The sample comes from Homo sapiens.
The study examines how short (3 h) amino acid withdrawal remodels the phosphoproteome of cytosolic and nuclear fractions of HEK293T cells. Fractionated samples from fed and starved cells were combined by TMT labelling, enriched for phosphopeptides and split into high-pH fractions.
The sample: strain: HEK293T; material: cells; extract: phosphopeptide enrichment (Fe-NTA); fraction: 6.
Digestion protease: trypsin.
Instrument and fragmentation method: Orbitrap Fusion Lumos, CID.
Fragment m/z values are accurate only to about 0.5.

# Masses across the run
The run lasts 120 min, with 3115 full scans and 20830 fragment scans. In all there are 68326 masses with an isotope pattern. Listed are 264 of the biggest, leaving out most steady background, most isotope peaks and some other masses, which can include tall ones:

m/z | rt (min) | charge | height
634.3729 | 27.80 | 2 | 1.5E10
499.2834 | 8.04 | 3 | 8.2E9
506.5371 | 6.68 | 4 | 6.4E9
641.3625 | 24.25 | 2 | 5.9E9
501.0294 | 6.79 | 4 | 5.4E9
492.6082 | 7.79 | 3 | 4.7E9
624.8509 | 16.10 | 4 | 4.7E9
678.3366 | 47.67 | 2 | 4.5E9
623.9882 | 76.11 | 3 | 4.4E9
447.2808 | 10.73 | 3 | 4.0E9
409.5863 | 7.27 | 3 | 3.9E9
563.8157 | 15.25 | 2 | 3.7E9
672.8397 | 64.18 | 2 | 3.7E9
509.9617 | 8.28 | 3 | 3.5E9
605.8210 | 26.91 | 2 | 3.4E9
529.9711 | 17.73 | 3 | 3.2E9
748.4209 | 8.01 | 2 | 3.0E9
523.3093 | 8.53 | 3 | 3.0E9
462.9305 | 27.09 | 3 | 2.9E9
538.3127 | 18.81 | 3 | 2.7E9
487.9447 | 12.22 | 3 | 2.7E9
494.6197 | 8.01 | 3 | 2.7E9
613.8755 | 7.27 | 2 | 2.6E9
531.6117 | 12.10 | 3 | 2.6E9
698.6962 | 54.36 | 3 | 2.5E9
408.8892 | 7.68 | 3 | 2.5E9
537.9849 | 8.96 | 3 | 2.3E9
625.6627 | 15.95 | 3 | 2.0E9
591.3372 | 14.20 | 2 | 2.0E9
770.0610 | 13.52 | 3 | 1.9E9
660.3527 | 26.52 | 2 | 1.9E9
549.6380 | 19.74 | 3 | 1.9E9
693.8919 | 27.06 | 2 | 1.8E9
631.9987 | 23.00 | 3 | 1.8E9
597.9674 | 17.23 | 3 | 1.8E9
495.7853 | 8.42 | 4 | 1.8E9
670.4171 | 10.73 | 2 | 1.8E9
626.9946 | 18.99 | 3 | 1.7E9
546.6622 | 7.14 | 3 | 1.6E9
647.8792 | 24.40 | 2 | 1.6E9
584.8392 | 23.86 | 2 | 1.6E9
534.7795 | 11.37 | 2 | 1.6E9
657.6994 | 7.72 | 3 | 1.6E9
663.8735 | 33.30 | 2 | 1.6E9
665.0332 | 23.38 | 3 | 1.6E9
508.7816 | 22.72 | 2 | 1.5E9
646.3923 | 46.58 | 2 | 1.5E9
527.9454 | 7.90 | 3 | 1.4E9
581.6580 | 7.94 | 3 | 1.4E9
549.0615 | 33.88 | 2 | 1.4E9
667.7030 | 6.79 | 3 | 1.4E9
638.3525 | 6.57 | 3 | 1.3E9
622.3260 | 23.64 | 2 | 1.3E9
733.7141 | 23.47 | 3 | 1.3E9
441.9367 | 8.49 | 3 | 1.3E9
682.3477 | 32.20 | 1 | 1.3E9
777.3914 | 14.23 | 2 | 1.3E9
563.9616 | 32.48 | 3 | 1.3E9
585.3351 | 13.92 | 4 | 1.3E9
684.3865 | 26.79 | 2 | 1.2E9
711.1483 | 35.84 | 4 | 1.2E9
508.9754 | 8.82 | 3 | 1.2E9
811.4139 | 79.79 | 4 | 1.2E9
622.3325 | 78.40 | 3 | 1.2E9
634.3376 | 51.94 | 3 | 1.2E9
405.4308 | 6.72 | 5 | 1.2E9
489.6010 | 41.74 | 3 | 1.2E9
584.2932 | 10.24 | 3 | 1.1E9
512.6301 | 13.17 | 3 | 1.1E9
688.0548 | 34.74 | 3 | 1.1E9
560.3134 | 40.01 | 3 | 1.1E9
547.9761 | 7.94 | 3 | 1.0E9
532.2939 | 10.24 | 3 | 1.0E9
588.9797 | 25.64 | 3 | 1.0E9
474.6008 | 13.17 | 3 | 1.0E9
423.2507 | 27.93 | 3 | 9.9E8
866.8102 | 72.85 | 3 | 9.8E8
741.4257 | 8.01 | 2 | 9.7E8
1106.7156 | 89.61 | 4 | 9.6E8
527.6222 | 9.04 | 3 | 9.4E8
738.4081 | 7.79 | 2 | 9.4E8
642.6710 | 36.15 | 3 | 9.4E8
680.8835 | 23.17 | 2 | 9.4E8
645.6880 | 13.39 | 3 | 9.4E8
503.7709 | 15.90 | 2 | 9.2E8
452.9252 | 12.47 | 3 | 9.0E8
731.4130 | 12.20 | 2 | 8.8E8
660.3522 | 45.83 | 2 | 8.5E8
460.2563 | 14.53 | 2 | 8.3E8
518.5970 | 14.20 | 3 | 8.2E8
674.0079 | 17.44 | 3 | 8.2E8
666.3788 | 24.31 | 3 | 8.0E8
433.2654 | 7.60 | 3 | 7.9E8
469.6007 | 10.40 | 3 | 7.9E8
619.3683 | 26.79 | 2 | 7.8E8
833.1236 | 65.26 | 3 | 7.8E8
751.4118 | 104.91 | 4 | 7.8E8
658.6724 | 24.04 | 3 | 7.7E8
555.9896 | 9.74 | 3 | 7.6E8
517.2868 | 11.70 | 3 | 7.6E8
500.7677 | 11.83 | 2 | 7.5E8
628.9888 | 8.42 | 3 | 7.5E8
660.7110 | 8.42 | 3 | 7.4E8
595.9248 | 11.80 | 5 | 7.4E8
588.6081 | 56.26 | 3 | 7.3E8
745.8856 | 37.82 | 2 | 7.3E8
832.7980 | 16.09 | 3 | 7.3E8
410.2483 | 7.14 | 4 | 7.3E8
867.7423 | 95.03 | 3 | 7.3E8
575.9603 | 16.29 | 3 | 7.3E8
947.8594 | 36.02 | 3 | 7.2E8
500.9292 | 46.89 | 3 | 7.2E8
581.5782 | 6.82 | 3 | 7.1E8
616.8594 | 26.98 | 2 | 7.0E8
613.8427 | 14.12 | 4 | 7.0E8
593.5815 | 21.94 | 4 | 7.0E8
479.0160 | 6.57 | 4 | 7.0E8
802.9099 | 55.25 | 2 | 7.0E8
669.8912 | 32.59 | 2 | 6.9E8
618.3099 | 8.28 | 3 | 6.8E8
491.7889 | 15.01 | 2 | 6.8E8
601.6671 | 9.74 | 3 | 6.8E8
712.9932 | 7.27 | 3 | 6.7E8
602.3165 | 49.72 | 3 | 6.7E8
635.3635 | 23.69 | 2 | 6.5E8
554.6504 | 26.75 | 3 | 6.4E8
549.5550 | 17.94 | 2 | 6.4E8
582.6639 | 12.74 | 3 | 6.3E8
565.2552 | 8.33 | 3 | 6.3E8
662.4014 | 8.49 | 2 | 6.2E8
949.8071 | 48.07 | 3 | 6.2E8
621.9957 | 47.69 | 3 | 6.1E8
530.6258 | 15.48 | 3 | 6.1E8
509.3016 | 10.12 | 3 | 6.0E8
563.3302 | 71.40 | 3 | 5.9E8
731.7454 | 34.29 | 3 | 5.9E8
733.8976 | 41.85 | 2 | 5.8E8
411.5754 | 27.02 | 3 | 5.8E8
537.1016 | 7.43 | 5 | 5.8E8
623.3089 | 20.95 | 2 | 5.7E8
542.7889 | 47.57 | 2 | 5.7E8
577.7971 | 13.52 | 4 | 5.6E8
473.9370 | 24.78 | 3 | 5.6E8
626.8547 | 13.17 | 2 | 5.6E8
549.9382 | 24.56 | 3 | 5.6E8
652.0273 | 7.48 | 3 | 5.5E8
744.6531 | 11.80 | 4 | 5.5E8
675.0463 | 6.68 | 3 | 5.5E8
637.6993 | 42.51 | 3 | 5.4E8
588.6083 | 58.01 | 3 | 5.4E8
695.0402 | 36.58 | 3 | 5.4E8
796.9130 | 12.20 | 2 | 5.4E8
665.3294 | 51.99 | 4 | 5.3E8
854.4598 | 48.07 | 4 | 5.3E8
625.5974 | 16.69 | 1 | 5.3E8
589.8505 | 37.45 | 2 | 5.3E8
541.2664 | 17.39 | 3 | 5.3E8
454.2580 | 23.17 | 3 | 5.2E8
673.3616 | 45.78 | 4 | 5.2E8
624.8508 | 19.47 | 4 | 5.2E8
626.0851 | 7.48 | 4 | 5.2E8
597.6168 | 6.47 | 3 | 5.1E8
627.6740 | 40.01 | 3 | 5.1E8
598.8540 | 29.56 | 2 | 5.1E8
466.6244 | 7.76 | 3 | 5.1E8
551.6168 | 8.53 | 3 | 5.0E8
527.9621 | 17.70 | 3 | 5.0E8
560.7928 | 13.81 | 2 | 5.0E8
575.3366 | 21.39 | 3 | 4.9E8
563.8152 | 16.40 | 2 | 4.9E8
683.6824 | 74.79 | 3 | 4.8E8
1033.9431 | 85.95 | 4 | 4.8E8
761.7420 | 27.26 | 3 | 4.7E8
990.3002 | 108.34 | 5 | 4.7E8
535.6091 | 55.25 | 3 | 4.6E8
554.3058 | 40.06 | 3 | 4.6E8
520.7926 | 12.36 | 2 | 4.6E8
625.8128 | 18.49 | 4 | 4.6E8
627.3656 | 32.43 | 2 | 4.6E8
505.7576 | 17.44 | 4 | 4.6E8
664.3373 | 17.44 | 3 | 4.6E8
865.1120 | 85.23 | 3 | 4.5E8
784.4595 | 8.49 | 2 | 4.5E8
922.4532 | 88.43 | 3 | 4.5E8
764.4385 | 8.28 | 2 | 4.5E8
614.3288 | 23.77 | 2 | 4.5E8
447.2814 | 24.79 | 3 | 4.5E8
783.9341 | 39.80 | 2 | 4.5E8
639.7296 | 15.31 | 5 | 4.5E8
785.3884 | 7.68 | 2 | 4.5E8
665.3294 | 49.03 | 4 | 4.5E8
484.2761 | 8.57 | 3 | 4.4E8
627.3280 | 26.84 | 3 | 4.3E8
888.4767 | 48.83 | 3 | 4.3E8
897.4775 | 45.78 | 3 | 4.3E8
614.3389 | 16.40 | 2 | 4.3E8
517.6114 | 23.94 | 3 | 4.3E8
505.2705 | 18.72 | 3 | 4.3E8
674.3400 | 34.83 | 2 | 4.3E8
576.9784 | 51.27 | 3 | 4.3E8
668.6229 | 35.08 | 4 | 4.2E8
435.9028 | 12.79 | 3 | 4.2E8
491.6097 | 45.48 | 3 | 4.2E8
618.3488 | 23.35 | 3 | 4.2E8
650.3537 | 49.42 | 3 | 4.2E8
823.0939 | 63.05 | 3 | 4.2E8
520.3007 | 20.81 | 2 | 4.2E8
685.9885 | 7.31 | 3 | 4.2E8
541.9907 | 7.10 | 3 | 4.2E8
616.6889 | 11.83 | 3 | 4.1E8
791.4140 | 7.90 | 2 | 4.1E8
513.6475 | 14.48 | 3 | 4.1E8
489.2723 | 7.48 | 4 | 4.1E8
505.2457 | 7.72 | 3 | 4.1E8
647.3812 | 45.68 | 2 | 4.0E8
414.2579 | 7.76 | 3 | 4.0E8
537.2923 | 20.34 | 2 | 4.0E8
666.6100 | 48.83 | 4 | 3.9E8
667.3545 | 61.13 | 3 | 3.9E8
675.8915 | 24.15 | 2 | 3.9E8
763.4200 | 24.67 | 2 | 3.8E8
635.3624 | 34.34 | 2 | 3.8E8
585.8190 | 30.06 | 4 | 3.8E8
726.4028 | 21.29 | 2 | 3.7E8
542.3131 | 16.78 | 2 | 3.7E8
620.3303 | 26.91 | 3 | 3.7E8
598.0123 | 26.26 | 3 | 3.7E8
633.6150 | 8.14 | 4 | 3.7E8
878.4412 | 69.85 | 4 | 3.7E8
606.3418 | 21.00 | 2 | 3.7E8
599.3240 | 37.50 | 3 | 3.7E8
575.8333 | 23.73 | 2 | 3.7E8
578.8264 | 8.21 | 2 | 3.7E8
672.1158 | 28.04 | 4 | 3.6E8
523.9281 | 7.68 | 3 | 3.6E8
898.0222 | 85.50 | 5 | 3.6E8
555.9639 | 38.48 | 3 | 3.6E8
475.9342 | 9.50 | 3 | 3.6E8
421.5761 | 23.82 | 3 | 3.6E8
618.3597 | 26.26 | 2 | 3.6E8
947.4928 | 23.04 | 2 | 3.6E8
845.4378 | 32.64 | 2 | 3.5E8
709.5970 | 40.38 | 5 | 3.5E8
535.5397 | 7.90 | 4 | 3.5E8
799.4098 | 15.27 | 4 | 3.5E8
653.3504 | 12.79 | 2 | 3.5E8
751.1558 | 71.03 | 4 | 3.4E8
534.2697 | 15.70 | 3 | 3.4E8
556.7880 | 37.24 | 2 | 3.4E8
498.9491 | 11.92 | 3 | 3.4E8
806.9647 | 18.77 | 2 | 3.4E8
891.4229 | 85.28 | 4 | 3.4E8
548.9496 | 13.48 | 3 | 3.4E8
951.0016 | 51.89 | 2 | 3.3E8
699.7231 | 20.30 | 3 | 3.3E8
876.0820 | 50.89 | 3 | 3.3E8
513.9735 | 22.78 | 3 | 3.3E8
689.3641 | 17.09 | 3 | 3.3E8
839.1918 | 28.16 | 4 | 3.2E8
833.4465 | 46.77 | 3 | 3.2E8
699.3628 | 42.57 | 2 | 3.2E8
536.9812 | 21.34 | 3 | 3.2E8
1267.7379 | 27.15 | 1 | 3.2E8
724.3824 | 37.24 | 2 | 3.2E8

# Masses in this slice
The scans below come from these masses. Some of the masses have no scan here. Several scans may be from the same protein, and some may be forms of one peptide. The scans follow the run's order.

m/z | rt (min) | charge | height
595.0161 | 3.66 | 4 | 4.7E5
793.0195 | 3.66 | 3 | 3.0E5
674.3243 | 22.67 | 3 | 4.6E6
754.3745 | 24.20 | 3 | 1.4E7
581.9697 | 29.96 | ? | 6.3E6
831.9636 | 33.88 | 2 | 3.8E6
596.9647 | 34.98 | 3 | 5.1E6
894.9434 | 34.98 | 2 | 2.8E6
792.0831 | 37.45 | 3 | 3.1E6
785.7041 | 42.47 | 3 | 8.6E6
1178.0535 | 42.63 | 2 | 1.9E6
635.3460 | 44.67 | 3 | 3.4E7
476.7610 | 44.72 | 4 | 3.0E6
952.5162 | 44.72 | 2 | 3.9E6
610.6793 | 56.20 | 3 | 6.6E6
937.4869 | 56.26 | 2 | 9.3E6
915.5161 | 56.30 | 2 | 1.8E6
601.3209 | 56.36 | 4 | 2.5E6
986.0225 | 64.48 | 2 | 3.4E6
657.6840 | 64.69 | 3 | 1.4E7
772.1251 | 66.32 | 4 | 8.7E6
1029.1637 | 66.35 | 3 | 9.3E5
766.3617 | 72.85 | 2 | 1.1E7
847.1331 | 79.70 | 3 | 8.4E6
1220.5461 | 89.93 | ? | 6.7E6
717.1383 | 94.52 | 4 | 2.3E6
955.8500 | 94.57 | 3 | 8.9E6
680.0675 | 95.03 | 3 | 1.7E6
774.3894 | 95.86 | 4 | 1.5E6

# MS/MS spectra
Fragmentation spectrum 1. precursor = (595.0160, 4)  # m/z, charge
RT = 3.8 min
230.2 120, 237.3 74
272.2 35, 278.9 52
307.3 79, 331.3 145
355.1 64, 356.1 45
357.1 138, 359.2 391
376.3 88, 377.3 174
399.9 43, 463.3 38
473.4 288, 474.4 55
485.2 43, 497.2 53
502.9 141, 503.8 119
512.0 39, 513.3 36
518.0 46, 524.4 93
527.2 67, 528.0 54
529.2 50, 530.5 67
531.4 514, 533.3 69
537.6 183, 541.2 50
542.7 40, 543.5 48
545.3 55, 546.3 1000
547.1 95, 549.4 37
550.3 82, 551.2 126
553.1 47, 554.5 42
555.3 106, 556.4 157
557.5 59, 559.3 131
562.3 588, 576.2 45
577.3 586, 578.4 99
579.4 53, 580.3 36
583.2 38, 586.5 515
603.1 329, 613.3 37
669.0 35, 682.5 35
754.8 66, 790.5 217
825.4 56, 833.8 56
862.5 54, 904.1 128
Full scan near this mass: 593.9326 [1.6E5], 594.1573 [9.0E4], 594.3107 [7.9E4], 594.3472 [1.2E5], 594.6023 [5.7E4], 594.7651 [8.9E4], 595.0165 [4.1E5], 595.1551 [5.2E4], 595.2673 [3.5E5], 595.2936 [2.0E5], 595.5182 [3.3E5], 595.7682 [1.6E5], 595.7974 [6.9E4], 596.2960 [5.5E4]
Interpreted peaks:
376.3: y1
359.2: b1
669.0: b10++
754.8: b12++
790.5: b13++
862.5: b15++
331.3: a1
473.4: y2 or b2
556.4: y3-H3PO4 or b14+++
904.1: b16-H3PO4++ or y16-H3PO4++
Putative peptide: [TMT6plex]-ENASSNHDHDDGASGT[Phospho]PK[TMT6plex] (almost certain)

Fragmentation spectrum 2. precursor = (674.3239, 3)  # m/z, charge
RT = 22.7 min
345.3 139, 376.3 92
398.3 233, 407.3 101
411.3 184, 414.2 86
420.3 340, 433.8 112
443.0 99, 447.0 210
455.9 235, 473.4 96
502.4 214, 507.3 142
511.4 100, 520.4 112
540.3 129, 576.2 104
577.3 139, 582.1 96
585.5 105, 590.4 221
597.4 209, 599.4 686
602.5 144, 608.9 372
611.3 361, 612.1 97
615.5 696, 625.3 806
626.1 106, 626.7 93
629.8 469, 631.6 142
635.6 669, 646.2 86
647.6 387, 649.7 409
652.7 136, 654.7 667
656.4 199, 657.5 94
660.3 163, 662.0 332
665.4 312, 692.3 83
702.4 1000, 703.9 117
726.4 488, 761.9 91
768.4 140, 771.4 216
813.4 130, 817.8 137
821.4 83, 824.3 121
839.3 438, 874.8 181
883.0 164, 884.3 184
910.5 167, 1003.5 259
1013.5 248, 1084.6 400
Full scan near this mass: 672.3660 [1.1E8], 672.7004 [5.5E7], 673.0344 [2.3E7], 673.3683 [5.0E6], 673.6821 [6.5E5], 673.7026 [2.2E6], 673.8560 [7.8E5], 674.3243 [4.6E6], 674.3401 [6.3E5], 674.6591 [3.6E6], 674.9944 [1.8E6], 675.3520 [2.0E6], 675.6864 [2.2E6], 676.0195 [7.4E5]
Interpreted peaks:
502.4: y4
615.5: y5
702.4: y6
839.3: y7
420.3: y7++
910.5: y8
455.9: y8++
520.4: y9++
599.4: y11++
660.3: b10++
703.9: b11++
597.4: y5-H2O
540.3: b3-H3PO4
726.4: b5-H3PO4
813.4: b6-H3PO4
507.3: b8-H3PO4++
1084.6: b9-H3PO4
611.3: b10-H3PO4++ or b4-H3PO4
692.3: y13++ or b4-NH3
Putative peptide: [TMT6plex]-QLS[Phospho]ADSAEAHSLNVNR (almost certain)

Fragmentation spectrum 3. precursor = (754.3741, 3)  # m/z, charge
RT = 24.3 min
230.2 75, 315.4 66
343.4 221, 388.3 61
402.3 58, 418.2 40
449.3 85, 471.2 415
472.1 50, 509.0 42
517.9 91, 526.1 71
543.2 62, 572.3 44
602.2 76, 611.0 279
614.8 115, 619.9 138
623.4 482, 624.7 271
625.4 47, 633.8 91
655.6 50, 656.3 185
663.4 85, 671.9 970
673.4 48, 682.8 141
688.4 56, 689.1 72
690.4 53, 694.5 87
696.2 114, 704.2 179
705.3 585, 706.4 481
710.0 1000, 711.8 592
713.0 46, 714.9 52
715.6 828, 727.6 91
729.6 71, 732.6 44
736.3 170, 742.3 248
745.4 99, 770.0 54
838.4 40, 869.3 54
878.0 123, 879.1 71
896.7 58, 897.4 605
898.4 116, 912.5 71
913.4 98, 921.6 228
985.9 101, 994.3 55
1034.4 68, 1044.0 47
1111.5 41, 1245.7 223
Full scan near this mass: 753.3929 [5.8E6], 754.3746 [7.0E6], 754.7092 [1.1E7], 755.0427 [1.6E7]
Interpreted peaks:
572.3: y4
897.4: y7
449.3: y7++
1034.4: y8
517.9: y8++
1245.7: y10
623.4: y10++
671.9: y11++
343.4: b1
471.2: b2
655.6: b4
1044.0: b16++
418.2: y3-NH3
838.4: y14-H2O++
633.8: b10-H3PO4++
921.6: b15-H3PO4++
682.8: b10++ or b11-H3PO4++
472.1: b2 iso1
898.4: y7 iso1
Putative peptide: [TMT6plex]-IQPSS[Phospho]PPPNHPNNHLFR (highly likely); else [TMT6plex]-IQPS[Phospho]SPPPNHPNNHLFR (less likely)
Positional isomers that this scan does not fully resolve.

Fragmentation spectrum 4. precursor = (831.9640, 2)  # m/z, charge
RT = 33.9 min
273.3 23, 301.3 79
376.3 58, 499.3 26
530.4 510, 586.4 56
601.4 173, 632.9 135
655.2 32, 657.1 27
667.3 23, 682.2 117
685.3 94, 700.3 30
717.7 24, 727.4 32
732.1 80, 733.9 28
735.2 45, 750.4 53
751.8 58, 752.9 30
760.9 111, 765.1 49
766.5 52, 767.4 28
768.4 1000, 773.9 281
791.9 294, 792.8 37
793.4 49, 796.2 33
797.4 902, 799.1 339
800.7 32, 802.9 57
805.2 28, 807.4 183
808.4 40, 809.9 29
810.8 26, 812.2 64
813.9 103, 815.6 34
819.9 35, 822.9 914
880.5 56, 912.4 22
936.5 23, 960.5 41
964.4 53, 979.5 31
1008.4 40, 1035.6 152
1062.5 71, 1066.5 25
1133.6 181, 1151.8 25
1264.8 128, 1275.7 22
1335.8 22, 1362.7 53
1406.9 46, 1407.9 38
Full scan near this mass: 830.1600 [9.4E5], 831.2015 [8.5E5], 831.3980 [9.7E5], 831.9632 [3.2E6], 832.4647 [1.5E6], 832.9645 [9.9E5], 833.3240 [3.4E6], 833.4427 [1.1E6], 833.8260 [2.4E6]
Interpreted peaks:
376.3: y1
530.4: y3
601.4: y4
700.3: y5
797.4: y6
1362.7: y11
682.2: y11++
301.3: b1
499.3: b3
586.4: b4
685.3: b5
1062.5: b8
1133.6: b9
880.5: y7-H3PO4
960.5: y7-H2O
1264.8: y11-H3PO4
632.9: y11-H3PO4++
667.3: b5-H2O
768.4: b6-H3PO4
1035.6: b9-H3PO4
273.3: a1
822.9: p-H2O++
Putative peptide: [TMT6plex]-APTSVT[Phospho]PVAPGK[TMT6plex] (almost certain)

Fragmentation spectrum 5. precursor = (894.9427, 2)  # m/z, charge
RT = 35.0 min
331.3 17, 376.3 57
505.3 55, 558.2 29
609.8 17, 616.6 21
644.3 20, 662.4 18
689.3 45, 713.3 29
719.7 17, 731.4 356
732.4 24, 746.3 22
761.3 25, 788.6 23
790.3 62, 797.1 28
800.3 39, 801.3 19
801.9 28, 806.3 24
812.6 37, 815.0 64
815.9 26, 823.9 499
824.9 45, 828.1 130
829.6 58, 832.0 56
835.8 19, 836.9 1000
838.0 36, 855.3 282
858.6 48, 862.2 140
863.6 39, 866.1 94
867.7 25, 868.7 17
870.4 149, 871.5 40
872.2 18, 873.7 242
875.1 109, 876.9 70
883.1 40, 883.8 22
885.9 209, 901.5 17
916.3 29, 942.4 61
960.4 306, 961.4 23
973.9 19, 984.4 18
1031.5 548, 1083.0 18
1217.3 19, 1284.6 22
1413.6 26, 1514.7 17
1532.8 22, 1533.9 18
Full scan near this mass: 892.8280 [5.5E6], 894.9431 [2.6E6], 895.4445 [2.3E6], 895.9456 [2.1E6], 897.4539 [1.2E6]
Interpreted peaks:
376.3: y1
505.3: y2
731.4: y4
558.2: b3
689.3: b4
790.3: b5
1284.6: b9
1413.6: b10
713.3: y4-H2O
800.3: y5-H3PO4
901.5: y6-H3PO4
960.4: b7-H3PO4
885.9: p-H2O++
732.4: y4 iso1
801.3: y5-H3PO4 iso1
961.4: b7-H3PO4 iso1
Putative peptide: [TMT6plex]-TLNMTTS[Phospho]PEEK[TMT6plex] (highly likely); else [TMT6plex]-TLNMTT[Phospho]SPEEK[TMT6plex] (less likely); else [TMT6plex]-TLNMT[Phospho]TSPEEK[TMT6plex] (less likely)
Positional isomers that this scan does not fully resolve.

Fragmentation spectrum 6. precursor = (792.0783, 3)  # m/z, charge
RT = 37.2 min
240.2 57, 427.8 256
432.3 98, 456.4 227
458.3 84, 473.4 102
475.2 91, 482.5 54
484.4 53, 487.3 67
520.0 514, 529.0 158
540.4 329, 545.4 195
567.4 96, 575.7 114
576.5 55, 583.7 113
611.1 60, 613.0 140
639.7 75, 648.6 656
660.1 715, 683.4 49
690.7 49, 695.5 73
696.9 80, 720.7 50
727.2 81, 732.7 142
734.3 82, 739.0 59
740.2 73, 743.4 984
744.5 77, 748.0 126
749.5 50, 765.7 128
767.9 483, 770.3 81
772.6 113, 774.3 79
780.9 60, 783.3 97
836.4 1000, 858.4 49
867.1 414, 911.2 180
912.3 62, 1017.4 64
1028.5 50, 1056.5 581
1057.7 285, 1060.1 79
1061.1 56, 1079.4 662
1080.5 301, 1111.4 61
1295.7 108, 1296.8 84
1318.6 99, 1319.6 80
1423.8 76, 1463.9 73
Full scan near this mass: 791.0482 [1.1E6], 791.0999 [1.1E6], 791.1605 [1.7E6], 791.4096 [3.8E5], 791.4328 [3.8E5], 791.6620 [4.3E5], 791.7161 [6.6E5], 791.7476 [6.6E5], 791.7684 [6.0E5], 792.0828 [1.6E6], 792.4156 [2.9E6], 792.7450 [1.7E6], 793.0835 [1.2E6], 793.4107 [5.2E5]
Interpreted peaks:
473.4: y2
727.2: y4
911.2: y6
1079.4: y8
540.4: y8++
575.7: y9++
1318.6: y11
660.1: y11++
695.5: y12++
487.3: b3
683.4: b5
1056.5: b9
529.0: b9++
613.0: b11++
1295.7: b12
648.6: b12++
1463.9: b14
732.7: b14++
1028.5: a9
696.9: b13++ or y13-H3PO4++
912.3: y6 iso1
1057.7: b9 iso1
1080.5: y8 iso1
1296.8: b12 iso1
1319.6: y11 iso1
Putative peptide: [TMT6plex]-VSAPVNSTAPAAPAPSSS[Phospho]PK[TMT6plex] (more likely than not); else [TMT6plex]-VSAPVNSTAPAAPAPSS[Phospho]SPK[TMT6plex] (less likely); else [TMT6plex]-VSAPVNSTAPAAPAPS[Phospho]SSPK[TMT6plex] (less likely)
Positional isomers that this scan does not fully resolve.

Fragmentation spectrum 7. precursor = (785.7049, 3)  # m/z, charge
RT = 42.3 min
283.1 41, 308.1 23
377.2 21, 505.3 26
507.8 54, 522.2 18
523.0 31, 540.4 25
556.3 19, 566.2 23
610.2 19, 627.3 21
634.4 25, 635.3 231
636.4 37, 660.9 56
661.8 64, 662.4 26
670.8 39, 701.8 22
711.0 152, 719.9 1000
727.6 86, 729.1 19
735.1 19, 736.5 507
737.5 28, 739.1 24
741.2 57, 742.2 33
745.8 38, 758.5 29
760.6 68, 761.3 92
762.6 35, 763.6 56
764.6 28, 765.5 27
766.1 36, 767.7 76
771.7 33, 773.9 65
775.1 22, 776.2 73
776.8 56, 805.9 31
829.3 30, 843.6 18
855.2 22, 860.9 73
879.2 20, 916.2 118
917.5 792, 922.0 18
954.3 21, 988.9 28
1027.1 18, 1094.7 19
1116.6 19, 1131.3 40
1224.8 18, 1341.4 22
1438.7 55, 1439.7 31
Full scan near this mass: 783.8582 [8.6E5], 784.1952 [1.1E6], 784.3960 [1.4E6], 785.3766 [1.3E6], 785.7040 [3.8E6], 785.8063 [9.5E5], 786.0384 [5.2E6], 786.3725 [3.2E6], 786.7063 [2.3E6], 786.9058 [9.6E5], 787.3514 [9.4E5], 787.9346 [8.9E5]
Interpreted peaks:
540.4: y4
627.3: y5
829.3: y7
916.2: y8
1131.3: y10
566.2: y10++
1341.4: y12
1438.7: y13
719.9: y13++
860.9: y16++
635.3: b3
670.8: y13-H3PO4++
711.0: y13-H2O++
761.3: a5
917.5: b6 or y17++
636.4: b3 iso1
Putative peptide: [TMT6plex]-EYIPGQPPLSQSSDSS[Phospho]PTR (highly likely); else [TMT6plex]-EYIPGQPPLSQSSDSSPT[Phospho]R (less likely)
Positional isomers that this scan does not fully resolve.

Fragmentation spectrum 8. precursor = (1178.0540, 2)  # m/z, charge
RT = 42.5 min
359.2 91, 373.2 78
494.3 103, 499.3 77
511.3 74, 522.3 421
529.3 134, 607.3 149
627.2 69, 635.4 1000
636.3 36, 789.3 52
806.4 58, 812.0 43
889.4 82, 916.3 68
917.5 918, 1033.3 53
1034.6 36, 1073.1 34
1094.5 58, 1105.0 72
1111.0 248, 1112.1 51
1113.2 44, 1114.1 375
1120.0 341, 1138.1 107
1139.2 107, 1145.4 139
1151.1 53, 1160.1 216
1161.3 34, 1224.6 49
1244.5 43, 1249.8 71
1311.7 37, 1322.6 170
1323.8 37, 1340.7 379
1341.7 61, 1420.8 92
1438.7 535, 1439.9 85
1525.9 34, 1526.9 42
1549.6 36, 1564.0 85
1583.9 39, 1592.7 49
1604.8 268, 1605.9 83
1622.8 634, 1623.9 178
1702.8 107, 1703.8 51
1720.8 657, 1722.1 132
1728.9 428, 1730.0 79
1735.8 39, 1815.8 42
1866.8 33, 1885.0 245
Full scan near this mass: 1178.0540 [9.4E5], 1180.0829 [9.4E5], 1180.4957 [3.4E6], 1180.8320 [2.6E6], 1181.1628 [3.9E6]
Same neutral mass as scan 7, at another charge and at about the same time. The peaks in common include scan 7's b3, y5, y8 and y13.
Interpreted peaks:
373.2: y3
627.2: y5
916.3: y8
1244.5: y11
1438.7: y13
1720.8: y16
359.2: b1
522.3: b2
635.4: b3
789.3: b5
917.5: b6
1224.6: b9
1311.7: b10
1526.9: b12
1728.9: b14
529.3: y5-H3PO4
1340.7: y13-H3PO4
1549.6: y14-NH3
1525.9: y15-H3PO4
1622.8: y16-H3PO4
1702.8: y16-H2O
812.0: y16-H3PO4++
1735.8: y17-H3PO4
1094.5: b8-NH3
1885.0: b16-H3PO4
494.3: a2
607.3: a3
889.4: a6
636.3: b3 iso1
1341.7: y13-H3PO4 iso1
1623.9: y16-H3PO4 iso1
1730.0: b14 iso1
Putative peptide: [TMT6plex]-EYIPGQPPLSQSSDSS[Phospho]PTR (highly likely)

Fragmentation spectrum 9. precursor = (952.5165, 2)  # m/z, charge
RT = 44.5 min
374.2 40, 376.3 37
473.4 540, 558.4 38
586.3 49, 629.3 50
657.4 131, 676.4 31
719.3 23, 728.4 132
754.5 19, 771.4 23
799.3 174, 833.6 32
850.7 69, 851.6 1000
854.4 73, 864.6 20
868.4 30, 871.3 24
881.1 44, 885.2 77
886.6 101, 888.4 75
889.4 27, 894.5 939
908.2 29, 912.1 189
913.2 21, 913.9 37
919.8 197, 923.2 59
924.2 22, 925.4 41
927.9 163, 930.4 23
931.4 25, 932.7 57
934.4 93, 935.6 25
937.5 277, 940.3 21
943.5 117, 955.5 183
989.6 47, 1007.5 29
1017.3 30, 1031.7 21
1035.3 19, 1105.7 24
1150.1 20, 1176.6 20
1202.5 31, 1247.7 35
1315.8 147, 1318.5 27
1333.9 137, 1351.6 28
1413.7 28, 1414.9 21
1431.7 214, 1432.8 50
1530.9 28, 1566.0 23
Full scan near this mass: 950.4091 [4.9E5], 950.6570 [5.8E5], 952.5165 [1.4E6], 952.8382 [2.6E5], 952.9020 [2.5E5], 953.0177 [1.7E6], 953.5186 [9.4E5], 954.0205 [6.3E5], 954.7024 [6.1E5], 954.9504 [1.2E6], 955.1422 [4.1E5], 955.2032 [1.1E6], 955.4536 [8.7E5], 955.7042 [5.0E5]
Interpreted peaks:
376.3: y1
473.4: y2
586.3: y3
754.5: y5
851.6: y6
1105.7: y8
1176.6: y9
1530.9: y13
374.2: b2
558.4: b4
728.4: b6
799.3: b7
886.6: b8
1318.5: b12
1431.7: b13
833.6: y6-H2O
1007.5: y8-H3PO4
868.4: b8-H2O
955.5: b9-H3PO4
1333.9: b13-H3PO4
1413.7: b13-H2O
629.3: a5
771.4: a7
657.4: b5 or y4
943.5: p-H2O++
1414.9: b13-H2O iso1
Putative peptide: [TMT6plex]-GSPSVAASS[Phospho]PPAIPK[TMT6plex] (almost certain)

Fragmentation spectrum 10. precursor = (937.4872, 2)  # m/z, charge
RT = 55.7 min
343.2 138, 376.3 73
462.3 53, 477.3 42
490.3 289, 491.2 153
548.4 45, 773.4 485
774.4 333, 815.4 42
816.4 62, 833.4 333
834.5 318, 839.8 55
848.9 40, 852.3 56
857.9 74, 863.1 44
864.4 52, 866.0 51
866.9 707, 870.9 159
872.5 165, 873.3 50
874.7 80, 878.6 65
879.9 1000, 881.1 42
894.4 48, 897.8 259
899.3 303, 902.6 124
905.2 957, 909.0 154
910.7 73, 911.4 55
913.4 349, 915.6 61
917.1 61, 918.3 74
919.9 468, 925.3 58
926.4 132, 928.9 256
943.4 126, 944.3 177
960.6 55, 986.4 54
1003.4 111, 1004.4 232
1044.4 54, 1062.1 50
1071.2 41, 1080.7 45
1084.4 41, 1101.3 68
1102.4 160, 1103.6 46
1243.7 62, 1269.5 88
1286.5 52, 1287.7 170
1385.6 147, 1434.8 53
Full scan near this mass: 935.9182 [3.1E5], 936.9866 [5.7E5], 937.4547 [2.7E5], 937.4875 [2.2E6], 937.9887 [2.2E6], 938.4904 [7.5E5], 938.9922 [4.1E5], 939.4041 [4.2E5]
Interpreted peaks:
376.3: y1
477.3: y2
548.4: y3
833.4: y6
1287.7: y10
343.2: b1
490.3: b2
773.4: b5
815.4: y6-H2O
816.4: y6-NH3
902.6: y7-H3PO4
1084.4: y8-NH3
1269.5: y10-H2O
1286.5: y11-H3PO4
943.4: b7-H3PO4
462.3: a2
Putative peptide: [TMT6plex]-LFPADTS[Phospho]PSTATK[TMT6plex] (more likely than not); else [TMT6plex]-LFPADTSPS[Phospho]TATK[TMT6plex] (less likely); else [TMT6plex]-LFPADTSPST[Phospho]ATK[TMT6plex] (less likely)
Positional isomers that this scan does not fully resolve.

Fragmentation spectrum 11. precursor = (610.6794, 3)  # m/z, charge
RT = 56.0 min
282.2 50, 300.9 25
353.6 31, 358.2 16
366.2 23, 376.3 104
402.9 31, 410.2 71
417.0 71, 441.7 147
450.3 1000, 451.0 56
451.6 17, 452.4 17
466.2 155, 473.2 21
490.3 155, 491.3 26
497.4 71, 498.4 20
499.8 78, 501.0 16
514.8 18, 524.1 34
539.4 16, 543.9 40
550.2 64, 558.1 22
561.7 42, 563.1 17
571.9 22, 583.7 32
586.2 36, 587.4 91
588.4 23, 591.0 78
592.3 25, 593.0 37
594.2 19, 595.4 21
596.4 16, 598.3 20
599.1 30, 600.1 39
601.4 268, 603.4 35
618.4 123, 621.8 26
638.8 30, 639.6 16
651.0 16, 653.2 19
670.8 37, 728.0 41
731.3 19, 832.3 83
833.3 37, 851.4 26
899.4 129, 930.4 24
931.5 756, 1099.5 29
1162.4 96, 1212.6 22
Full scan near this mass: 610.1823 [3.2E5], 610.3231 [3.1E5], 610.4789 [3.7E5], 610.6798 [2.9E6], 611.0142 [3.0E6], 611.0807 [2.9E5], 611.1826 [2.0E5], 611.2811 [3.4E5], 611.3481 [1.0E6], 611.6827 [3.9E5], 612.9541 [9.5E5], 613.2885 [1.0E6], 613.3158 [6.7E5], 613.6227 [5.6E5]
Interpreted peaks:
376.3: y1
490.3: y2
618.4: y3
366.2: y4++
899.4: y6
450.3: y6++
499.8: y7++
832.3: b5
931.5: b6
1099.5: b8
550.2: b8++
1212.6: b9
670.8: b10++
473.2: y2-NH3
601.4: y3-NH3
621.8: b10-H3PO4++
466.2: b6++ or b7-H3PO4++
491.3: y2 iso1
833.3: b5 iso1
Putative peptide: [TMT6plex]-QPS[Phospho]PIVPALQNK[TMT6plex] (almost certain)

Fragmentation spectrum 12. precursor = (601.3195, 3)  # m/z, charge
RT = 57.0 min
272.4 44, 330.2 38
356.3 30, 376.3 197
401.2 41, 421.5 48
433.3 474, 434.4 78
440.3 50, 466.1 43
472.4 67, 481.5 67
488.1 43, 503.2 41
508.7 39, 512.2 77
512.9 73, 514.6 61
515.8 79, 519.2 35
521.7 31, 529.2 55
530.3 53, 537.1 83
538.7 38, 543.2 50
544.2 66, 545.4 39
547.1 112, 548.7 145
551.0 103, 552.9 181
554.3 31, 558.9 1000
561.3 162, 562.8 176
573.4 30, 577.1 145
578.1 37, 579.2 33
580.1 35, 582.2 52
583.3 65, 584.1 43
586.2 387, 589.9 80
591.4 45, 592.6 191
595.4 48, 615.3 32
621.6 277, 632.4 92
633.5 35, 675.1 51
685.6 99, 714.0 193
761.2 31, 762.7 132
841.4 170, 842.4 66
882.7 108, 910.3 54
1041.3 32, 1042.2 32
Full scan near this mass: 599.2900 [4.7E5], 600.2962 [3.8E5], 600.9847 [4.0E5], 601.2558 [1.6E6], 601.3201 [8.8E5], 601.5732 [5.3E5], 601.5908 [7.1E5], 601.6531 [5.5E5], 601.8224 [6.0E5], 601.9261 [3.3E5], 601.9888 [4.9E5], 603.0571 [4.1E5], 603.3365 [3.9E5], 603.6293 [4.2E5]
Interpreted peaks:
376.3: y1
433.3: y2
561.3: y3
632.4: y4
481.5: y7++
841.4: b5
586.2: b8++
621.6: b9++
685.6: b10++
714.0: b11++
547.1: b3-H3PO4
537.1: b8-H3PO4++
577.1: b8-H2O++
434.4: y2 iso1
633.5: y4 iso1
842.4: b5 iso1
Putative peptide: [TMT6plex]-FTS[Phospho]PVSLEAQGK[TMT6plex] (highly likely); else [TMT6plex]-FT[Phospho]SPVSLEAQGK[TMT6plex] (less likely)
Positional isomers that this scan does not fully resolve.

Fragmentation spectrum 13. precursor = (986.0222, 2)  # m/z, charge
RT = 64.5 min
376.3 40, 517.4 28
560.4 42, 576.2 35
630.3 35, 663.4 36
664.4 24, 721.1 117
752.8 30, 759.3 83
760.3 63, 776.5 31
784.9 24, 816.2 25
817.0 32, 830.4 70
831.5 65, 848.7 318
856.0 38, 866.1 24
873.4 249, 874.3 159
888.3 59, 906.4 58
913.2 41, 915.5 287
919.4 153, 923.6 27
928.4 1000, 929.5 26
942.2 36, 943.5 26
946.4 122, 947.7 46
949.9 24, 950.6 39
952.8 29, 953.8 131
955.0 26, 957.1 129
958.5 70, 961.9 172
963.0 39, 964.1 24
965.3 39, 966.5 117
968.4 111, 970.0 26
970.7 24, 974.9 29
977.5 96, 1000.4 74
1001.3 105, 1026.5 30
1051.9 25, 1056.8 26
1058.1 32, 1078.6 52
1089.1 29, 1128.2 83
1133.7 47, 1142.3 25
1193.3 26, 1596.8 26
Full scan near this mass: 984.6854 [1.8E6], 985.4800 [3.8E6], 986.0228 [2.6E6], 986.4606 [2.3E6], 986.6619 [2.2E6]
Interpreted peaks:
376.3: y1
576.2: y3
663.4: y4
776.5: y5
873.4: y6
517.4: b3
630.3: b4
759.3: b5
830.4: b6
1000.4: b8-H3PO4
874.3: y6 iso1
Putative peptide: [TMT6plex]-SLSLEATS[Phospho]PLSAEK[TMT6plex] (more likely than not); else [TMT6plex]-SLSLEAT[Phospho]SPLSAEK[TMT6plex] (less likely)
Positional isomers that this scan does not fully resolve.

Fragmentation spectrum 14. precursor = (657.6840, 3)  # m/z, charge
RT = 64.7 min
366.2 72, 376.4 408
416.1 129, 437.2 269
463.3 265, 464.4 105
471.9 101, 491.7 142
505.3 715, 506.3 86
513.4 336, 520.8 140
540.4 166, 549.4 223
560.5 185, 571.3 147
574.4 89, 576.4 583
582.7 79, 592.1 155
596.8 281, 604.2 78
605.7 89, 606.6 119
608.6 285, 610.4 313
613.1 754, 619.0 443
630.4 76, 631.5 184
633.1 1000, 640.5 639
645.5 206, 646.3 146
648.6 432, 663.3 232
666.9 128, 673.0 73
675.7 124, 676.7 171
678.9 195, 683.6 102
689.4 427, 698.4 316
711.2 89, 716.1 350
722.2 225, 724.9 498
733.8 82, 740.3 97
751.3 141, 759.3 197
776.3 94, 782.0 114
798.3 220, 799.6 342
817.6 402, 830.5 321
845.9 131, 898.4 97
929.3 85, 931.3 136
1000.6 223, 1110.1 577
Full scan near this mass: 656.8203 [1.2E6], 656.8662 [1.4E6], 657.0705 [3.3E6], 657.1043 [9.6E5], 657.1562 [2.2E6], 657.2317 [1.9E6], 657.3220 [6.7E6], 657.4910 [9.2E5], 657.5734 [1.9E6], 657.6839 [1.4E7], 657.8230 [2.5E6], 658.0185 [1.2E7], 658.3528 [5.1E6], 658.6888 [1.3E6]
Interpreted peaks:
376.4: y1
505.3: y2
576.4: y3
776.3: y5
437.2: y6++
520.8: y7++
571.3: y8++
630.4: b4
830.5: b6
698.4: b11++
733.8: b12++
471.9: y7-H3PO4++
678.9: y11-H3PO4++
1000.6: b8-H3PO4
549.4: b9-H3PO4++
689.4: b11-H2O++
724.9: b12-H2O++
506.3: y2 iso1
Putative peptide: [TMT6plex]-SLSLEATS[Phospho]PLSAEK[TMT6plex] (highly likely)

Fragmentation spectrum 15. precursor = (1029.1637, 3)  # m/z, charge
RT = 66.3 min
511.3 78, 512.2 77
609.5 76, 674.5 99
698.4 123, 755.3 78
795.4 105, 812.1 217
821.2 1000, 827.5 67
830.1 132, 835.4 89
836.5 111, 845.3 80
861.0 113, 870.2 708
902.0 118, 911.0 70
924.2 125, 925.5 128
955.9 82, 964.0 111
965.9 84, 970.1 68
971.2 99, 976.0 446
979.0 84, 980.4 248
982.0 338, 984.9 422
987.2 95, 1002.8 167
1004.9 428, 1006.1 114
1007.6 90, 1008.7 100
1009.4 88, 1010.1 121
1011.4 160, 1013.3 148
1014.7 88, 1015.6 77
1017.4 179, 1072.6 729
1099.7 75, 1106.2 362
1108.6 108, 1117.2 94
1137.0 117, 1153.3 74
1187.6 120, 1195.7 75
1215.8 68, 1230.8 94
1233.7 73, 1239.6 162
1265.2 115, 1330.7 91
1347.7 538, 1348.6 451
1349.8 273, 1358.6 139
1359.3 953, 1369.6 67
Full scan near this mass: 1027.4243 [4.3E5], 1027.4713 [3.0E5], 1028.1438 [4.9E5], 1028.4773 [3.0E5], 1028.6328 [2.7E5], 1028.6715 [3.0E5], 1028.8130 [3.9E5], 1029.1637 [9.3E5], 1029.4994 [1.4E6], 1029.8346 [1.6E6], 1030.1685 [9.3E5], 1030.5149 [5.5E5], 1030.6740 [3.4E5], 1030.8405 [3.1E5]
Interpreted peaks:
870.2: y15++
1009.4: y17++
698.4: b5
835.4: b6
1347.7: b10
674.5: b10++
911.0: b15++
1239.6: b21++
511.3: y4-H3PO4
755.3: y6-H3PO4
821.2: y15-H3PO4++
845.3: b14-H2O++
902.0: b15-H2O++
1358.6: b23-H3PO4++
1117.2: b19++ or y19-H2O++
1348.6: b10 iso1
Putative peptide: [TMT6plex]-VINAAHSFYN[Deamidated]GTTTLPISDEDRT[Phospho]PR (more likely than not)

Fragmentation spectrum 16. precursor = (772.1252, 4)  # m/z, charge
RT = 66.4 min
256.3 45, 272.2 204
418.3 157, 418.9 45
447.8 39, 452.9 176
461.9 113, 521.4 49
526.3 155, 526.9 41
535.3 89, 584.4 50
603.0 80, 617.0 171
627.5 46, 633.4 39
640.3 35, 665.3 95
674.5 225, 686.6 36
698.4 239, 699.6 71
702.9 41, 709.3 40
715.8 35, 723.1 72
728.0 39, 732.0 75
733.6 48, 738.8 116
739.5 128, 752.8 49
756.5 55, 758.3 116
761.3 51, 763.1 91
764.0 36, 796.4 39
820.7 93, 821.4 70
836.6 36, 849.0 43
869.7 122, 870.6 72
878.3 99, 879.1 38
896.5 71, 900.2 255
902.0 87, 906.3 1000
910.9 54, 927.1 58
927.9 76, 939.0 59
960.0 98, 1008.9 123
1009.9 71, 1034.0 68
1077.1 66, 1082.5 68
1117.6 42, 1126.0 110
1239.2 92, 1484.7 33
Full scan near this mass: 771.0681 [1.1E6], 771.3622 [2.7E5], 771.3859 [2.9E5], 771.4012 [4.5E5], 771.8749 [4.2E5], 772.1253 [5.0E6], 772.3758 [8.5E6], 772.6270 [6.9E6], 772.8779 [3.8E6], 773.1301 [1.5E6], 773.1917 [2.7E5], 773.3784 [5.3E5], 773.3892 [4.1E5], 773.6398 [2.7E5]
Interpreted peaks:
272.2: y2
633.4: y10++
869.7: y15++
1008.9: y17++
1082.5: y18++
1126.0: y19++
627.5: b4
698.4: b5
418.3: b6++
461.9: b7++
535.3: b8++
617.0: b9++
674.5: b10++
702.9: b11++
910.9: b15++
584.4: y10-H3PO4++
878.3: y16-H3PO4++
1077.1: y19-H3PO4++
902.0: b15-H2O++
906.3: b23-H3PO4+++
960.0: y17-H3PO4++ or b16++
Putative peptide: [TMT6plex]-VINAAHSFYN[Deamidated]GTTTLPIS[Phospho]DEDRTPR (highly likely)

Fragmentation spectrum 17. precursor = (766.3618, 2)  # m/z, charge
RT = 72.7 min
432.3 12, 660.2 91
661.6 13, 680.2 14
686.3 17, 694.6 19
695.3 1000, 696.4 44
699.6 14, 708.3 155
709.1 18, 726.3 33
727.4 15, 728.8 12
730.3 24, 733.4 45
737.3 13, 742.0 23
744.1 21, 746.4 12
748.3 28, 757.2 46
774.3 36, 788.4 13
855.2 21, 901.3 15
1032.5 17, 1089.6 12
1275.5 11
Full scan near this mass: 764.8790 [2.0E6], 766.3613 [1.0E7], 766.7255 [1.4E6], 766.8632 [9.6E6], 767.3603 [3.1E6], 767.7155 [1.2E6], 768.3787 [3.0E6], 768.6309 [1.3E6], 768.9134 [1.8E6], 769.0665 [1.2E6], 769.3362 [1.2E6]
Interpreted peaks:
744.1: y6
660.2: b4
788.4: b5
1032.5: b7
726.3: y6-H2O
774.3: y7-H3PO4
855.2: y7-NH3
757.2: p-H2O++
727.4: y6-H2O iso1
Putative peptide: [TMT6plex]-AMLDQLMGTS[Phospho]R (about even); else [TMT6plex]-AMLDQLMGT[Phospho]SR (less likely)
Positional isomers that this scan does not fully resolve.

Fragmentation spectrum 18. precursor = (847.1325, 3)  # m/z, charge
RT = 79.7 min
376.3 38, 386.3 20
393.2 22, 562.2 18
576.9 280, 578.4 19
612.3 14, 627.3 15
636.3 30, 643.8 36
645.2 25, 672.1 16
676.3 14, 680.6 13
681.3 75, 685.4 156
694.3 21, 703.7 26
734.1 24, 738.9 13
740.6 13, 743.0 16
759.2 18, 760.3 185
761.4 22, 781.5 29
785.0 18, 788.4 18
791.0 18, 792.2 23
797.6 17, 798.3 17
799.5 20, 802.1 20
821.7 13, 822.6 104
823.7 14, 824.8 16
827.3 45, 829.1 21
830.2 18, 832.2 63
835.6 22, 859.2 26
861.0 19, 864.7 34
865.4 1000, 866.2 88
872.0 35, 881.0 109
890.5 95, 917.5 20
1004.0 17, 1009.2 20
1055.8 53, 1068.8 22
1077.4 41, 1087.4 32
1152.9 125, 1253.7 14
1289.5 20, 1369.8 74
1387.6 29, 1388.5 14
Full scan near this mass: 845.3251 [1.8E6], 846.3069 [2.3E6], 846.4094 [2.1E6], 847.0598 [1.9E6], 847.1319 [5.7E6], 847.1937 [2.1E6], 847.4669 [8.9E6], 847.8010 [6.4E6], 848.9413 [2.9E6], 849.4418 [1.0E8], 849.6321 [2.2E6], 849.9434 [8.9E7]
Interpreted peaks:
376.3: y1
760.3: y5
1055.8: y8
1152.9: y9
576.9: y9++
881.0: y15++
1077.4: y18++
643.8: b9++
1387.6: b10
890.5: b14++
872.0: y15-H2O++
681.3: b4-H3PO4
685.4: b10-H2O++
792.2: b13-H3PO4++
1388.5: b10 iso1
Putative peptide: [TMT6plex]-RPES[Phospho]PPSILTPPVVPTADK[TMT6plex] (highly likely)

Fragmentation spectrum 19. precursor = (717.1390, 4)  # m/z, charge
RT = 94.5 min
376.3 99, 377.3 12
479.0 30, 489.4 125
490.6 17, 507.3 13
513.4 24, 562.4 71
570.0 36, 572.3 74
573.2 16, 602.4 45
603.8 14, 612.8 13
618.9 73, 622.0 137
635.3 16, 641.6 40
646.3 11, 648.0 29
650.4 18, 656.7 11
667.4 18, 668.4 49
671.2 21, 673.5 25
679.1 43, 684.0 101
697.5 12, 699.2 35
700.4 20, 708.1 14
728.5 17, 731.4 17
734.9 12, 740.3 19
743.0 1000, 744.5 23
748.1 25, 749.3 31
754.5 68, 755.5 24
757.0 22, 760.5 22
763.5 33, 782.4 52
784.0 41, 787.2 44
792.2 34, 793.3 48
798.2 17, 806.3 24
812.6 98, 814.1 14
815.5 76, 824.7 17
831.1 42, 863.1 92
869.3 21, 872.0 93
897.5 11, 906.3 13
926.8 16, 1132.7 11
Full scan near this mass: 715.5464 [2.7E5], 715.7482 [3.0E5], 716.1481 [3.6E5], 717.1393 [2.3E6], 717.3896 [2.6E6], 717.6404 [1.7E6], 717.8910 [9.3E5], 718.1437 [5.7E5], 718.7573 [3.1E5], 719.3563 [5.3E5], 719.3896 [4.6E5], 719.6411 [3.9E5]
Interpreted peaks:
376.3: y1
489.4: y2
602.4: y3
668.4: y9++
784.0: y12++
812.6: y13++
572.3: b3
782.4: b5
622.0: b10++
815.5: b15++
872.0: b16++
513.4: y7-H3PO4++
570.0: y8-H3PO4++
648.0: y10-H3PO4++
763.5: y13-H3PO4++
757.0: b14-H2O++
754.5: a5
863.1: y14++ or b16-H2O++
377.3: y1 iso1
573.2: b3 iso1
Putative peptide: [TMT6plex]-QTLPISGSQTGSSGVIS[Phospho]PQELLK[TMT6plex] (almost certain)

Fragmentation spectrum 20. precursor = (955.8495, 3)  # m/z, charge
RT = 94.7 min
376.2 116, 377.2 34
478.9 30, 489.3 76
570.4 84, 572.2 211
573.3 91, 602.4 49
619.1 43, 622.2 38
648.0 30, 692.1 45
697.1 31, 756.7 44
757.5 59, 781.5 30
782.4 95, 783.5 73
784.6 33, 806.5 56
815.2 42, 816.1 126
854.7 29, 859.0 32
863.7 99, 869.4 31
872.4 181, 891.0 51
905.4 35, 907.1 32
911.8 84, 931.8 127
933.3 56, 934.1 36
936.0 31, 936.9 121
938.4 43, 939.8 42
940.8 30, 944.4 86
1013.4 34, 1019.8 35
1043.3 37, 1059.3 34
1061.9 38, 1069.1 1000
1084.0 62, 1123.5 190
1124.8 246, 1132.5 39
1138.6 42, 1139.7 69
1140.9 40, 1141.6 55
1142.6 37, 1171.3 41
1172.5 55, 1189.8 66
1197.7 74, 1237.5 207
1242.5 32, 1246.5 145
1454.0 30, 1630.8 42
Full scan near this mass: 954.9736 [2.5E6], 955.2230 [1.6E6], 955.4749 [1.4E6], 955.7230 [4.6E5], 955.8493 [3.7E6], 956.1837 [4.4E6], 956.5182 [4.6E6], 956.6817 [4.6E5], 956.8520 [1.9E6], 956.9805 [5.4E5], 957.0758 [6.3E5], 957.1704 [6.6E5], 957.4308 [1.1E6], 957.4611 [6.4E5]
Same neutral mass as scan 19, at another charge and at about the same time. Shared peaks include scan 19's b3, b5, b16++, y1, y2 and y3.
Interpreted peaks:
376.2: y1
489.3: y2
602.4: y3
478.9: y6++
1123.5: y7
572.2: b3
782.4: b5
869.4: b6
1013.4: b8
1141.6: b9
1242.5: b10
872.4: b16++
1132.5: b20++
1138.6: y8-H3PO4
1237.5: y9-H3PO4
648.0: y10-H3PO4++
806.5: b15-H2O++
377.2: y1 iso1
573.3: b3 iso1
1142.6: b9 iso1
Putative peptide: [TMT6plex]-QTLPISGSQTGSSGVIS[Phospho]PQELLK[TMT6plex] (more likely than not); else [TMT6plex]-QTLPISGSQTGS[Phospho]SGVISPQELLK[TMT6plex] (less likely); else [TMT6plex]-QTLPISGSQTGSS[Phospho]GVISPQELLK[TMT6plex] (less likely)
Positional isomers that this scan does not fully resolve.

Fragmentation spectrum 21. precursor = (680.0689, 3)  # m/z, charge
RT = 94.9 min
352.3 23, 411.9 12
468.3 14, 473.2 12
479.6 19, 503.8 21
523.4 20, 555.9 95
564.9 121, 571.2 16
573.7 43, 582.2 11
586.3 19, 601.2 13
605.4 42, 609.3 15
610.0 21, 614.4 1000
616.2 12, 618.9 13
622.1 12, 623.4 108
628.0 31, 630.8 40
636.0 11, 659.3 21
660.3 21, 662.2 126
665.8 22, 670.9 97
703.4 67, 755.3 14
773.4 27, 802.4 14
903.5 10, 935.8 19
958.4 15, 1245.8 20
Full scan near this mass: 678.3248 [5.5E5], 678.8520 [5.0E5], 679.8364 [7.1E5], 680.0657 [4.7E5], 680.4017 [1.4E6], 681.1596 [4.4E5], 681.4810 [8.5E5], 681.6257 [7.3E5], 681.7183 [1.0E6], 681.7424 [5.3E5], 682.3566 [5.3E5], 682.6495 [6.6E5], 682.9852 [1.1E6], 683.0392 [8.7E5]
Interpreted peaks: none made
Putative peptide: unassigned

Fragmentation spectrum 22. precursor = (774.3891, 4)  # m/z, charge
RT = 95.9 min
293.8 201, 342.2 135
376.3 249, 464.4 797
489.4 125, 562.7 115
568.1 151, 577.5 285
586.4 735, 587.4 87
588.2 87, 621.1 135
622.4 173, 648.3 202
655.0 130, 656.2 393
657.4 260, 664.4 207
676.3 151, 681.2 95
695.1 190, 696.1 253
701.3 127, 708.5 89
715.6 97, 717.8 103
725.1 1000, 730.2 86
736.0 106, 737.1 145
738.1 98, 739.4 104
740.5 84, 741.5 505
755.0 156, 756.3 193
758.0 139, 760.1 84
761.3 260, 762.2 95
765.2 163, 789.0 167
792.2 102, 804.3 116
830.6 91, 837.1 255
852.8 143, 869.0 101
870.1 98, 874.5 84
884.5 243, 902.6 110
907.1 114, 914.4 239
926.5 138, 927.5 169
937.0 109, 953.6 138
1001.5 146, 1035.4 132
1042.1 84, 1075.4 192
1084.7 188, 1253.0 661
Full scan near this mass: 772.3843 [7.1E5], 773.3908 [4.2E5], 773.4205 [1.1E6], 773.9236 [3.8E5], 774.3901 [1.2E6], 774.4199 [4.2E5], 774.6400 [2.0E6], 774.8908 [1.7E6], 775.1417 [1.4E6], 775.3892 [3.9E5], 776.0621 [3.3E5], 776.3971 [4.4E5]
Interpreted peaks:
376.3: y1
489.4: y2
586.4: y3
293.8: y3++
701.3: y4
830.6: y5
927.5: y6
464.4: y6++
577.5: y8++
664.4: y10++
852.8: y13++
926.5: y14++
656.2: b4
1001.5: b7
884.5: b13++
1084.7: b17++
1035.4: b17-H3PO4++
587.4: y3 iso1
Putative peptide: [TMT6plex]-SEPLPTFNQFS[Phospho]PISSPEPEDPIK[TMT6plex] (more likely than not); else [TMT6plex]-SEPLPTFNQFSPISS[Phospho]PEPEDPIK[TMT6plex] (less likely); else [TMT6plex]-SEPLPTFNQFSPIS[Phospho]SPEPEDPIK[TMT6plex] (less likely)
Positional isomers that this scan does not fully resolve.

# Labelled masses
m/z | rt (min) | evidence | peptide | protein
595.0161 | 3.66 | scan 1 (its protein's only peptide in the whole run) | [TMT6plex]-ENASSNHDHDDGASGT[Phospho]PK[TMT6plex] | ING1 (rests on one peptide)
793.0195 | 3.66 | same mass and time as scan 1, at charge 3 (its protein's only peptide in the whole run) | [TMT6plex]-ENASSNHDHDDGASGT[Phospho]PK[TMT6plex] | ING1 (rests on one peptide)
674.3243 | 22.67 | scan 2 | [TMT6plex]-QLS[Phospho]ADSAEAHSLNVNR | SIK3
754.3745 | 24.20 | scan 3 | [TMT6plex]-IQPSS[Phospho]PPPNHPNNHLFR (site uncertain) | SIK3
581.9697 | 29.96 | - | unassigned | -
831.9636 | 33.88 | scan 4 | [TMT6plex]-APTSVT[Phospho]PVAPGK[TMT6plex] | DCP1B
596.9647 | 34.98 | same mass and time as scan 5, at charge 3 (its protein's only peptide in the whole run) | [TMT6plex]-TLNMTTS[Phospho]PEEK[TMT6plex] (site uncertain) | GMPS (rests on one peptide)
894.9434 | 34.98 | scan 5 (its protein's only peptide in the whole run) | [TMT6plex]-TLNMTTS[Phospho]PEEK[TMT6plex] (site uncertain) | GMPS (rests on one peptide)
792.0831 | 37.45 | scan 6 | [TMT6plex]-VSAPVNSTAPAAPAPSSS[Phospho]PK[TMT6plex] (site uncertain) | ZNF592
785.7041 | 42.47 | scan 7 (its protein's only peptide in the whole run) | [TMT6plex]-EYIPGQPPLSQSSDSS[Phospho]PTR (site uncertain) | EPRS1 (rests on one peptide)
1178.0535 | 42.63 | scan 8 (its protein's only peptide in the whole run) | [TMT6plex]-EYIPGQPPLSQSSDSS[Phospho]PTR | EPRS1 (rests on one peptide)
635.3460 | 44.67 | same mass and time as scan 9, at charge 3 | [TMT6plex]-GSPSVAASS[Phospho]PPAIPK[TMT6plex] | ZNF592
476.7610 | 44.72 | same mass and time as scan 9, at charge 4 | [TMT6plex]-GSPSVAASS[Phospho]PPAIPK[TMT6plex] | ZNF592
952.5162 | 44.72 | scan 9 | [TMT6plex]-GSPSVAASS[Phospho]PPAIPK[TMT6plex] | ZNF592
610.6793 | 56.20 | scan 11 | [TMT6plex]-QPS[Phospho]PIVPALQNK[TMT6plex] | CSPP1
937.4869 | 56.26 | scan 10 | [TMT6plex]-LFPADTS[Phospho]PSTATK[TMT6plex] (site uncertain) | ZCCHC8
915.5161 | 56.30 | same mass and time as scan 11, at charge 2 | [TMT6plex]-QPS[Phospho]PIVPALQNK[TMT6plex] | CSPP1
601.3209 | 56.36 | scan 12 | [TMT6plex]-FTS[Phospho]PVSLEAQGK[TMT6plex] (site uncertain) | PALB2
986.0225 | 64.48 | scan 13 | [TMT6plex]-SLSLEATS[Phospho]PLSAEK[TMT6plex] (site uncertain) | PALB2
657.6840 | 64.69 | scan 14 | [TMT6plex]-SLSLEATS[Phospho]PLSAEK[TMT6plex] | PALB2
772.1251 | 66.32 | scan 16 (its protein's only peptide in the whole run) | [TMT6plex]-VINAAHSFYN[Deamidated]GTTTLPIS[Phospho]DEDRTPR | GMPS (rests on one peptide)
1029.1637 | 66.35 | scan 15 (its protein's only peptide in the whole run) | [TMT6plex]-VINAAHSFYN[Deamidated]GTTTLPISDEDRT[Phospho]PR (uncertain) | GMPS, if the peptide is right (rests on one peptide)
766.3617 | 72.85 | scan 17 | [TMT6plex]-AMLDQLMGTS[Phospho]R (site uncertain) | LUC7L2
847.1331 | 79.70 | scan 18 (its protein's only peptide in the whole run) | [TMT6plex]-RPES[Phospho]PPSILTPPVVPTADK[TMT6plex] | MLLT6 (rests on one peptide)
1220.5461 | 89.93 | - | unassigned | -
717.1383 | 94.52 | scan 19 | [TMT6plex]-QTLPISGSQTGSSGVIS[Phospho]PQELLK[TMT6plex] | DCP1B
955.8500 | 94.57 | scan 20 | [TMT6plex]-QTLPISGSQTGSSGVIS[Phospho]PQELLK[TMT6plex] (site uncertain) | DCP1B
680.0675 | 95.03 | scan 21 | unassigned | -
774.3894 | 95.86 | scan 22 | [TMT6plex]-SEPLPTFNQFS[Phospho]PISSPEPEDPIK[TMT6plex] (site uncertain) | ZNF592

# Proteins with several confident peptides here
- Scans 2 and 3: 2 peptides of Serine/threonine-protein kinase SIK3 (SIK3, Q9Y2K2). These scans cover residues 727-743 and 864-879 of its 1321 residues.
- Scans 4, 19 and 20: 2 peptides of mRNA-decapping enzyme 1B (DCP1B, Q8IZD4). These scans cover residues 387-398 and 432-454 of its 617 residues.
- Scans 5 and 16: 2 peptides of GMP synthase [glutamine-hydrolyzing] (GMPS, P49915). These scans cover residues 296-320 and 326-336 of its 693 residues. Scan 15 may belong here too.
- Scans 6, 9 and 22: 3 peptides of Zinc finger protein 592 (ZNF592, Q92610). These scans cover residues 132-154, 360-374 and 663-682 of its 1267 residues.
- Scans 12, 13 and 14: 2 peptides of Partner and localizer of BRCA2 (PALB2, Q86YC2). These scans cover residues 283-294 and 380-393 of its 1186 residues.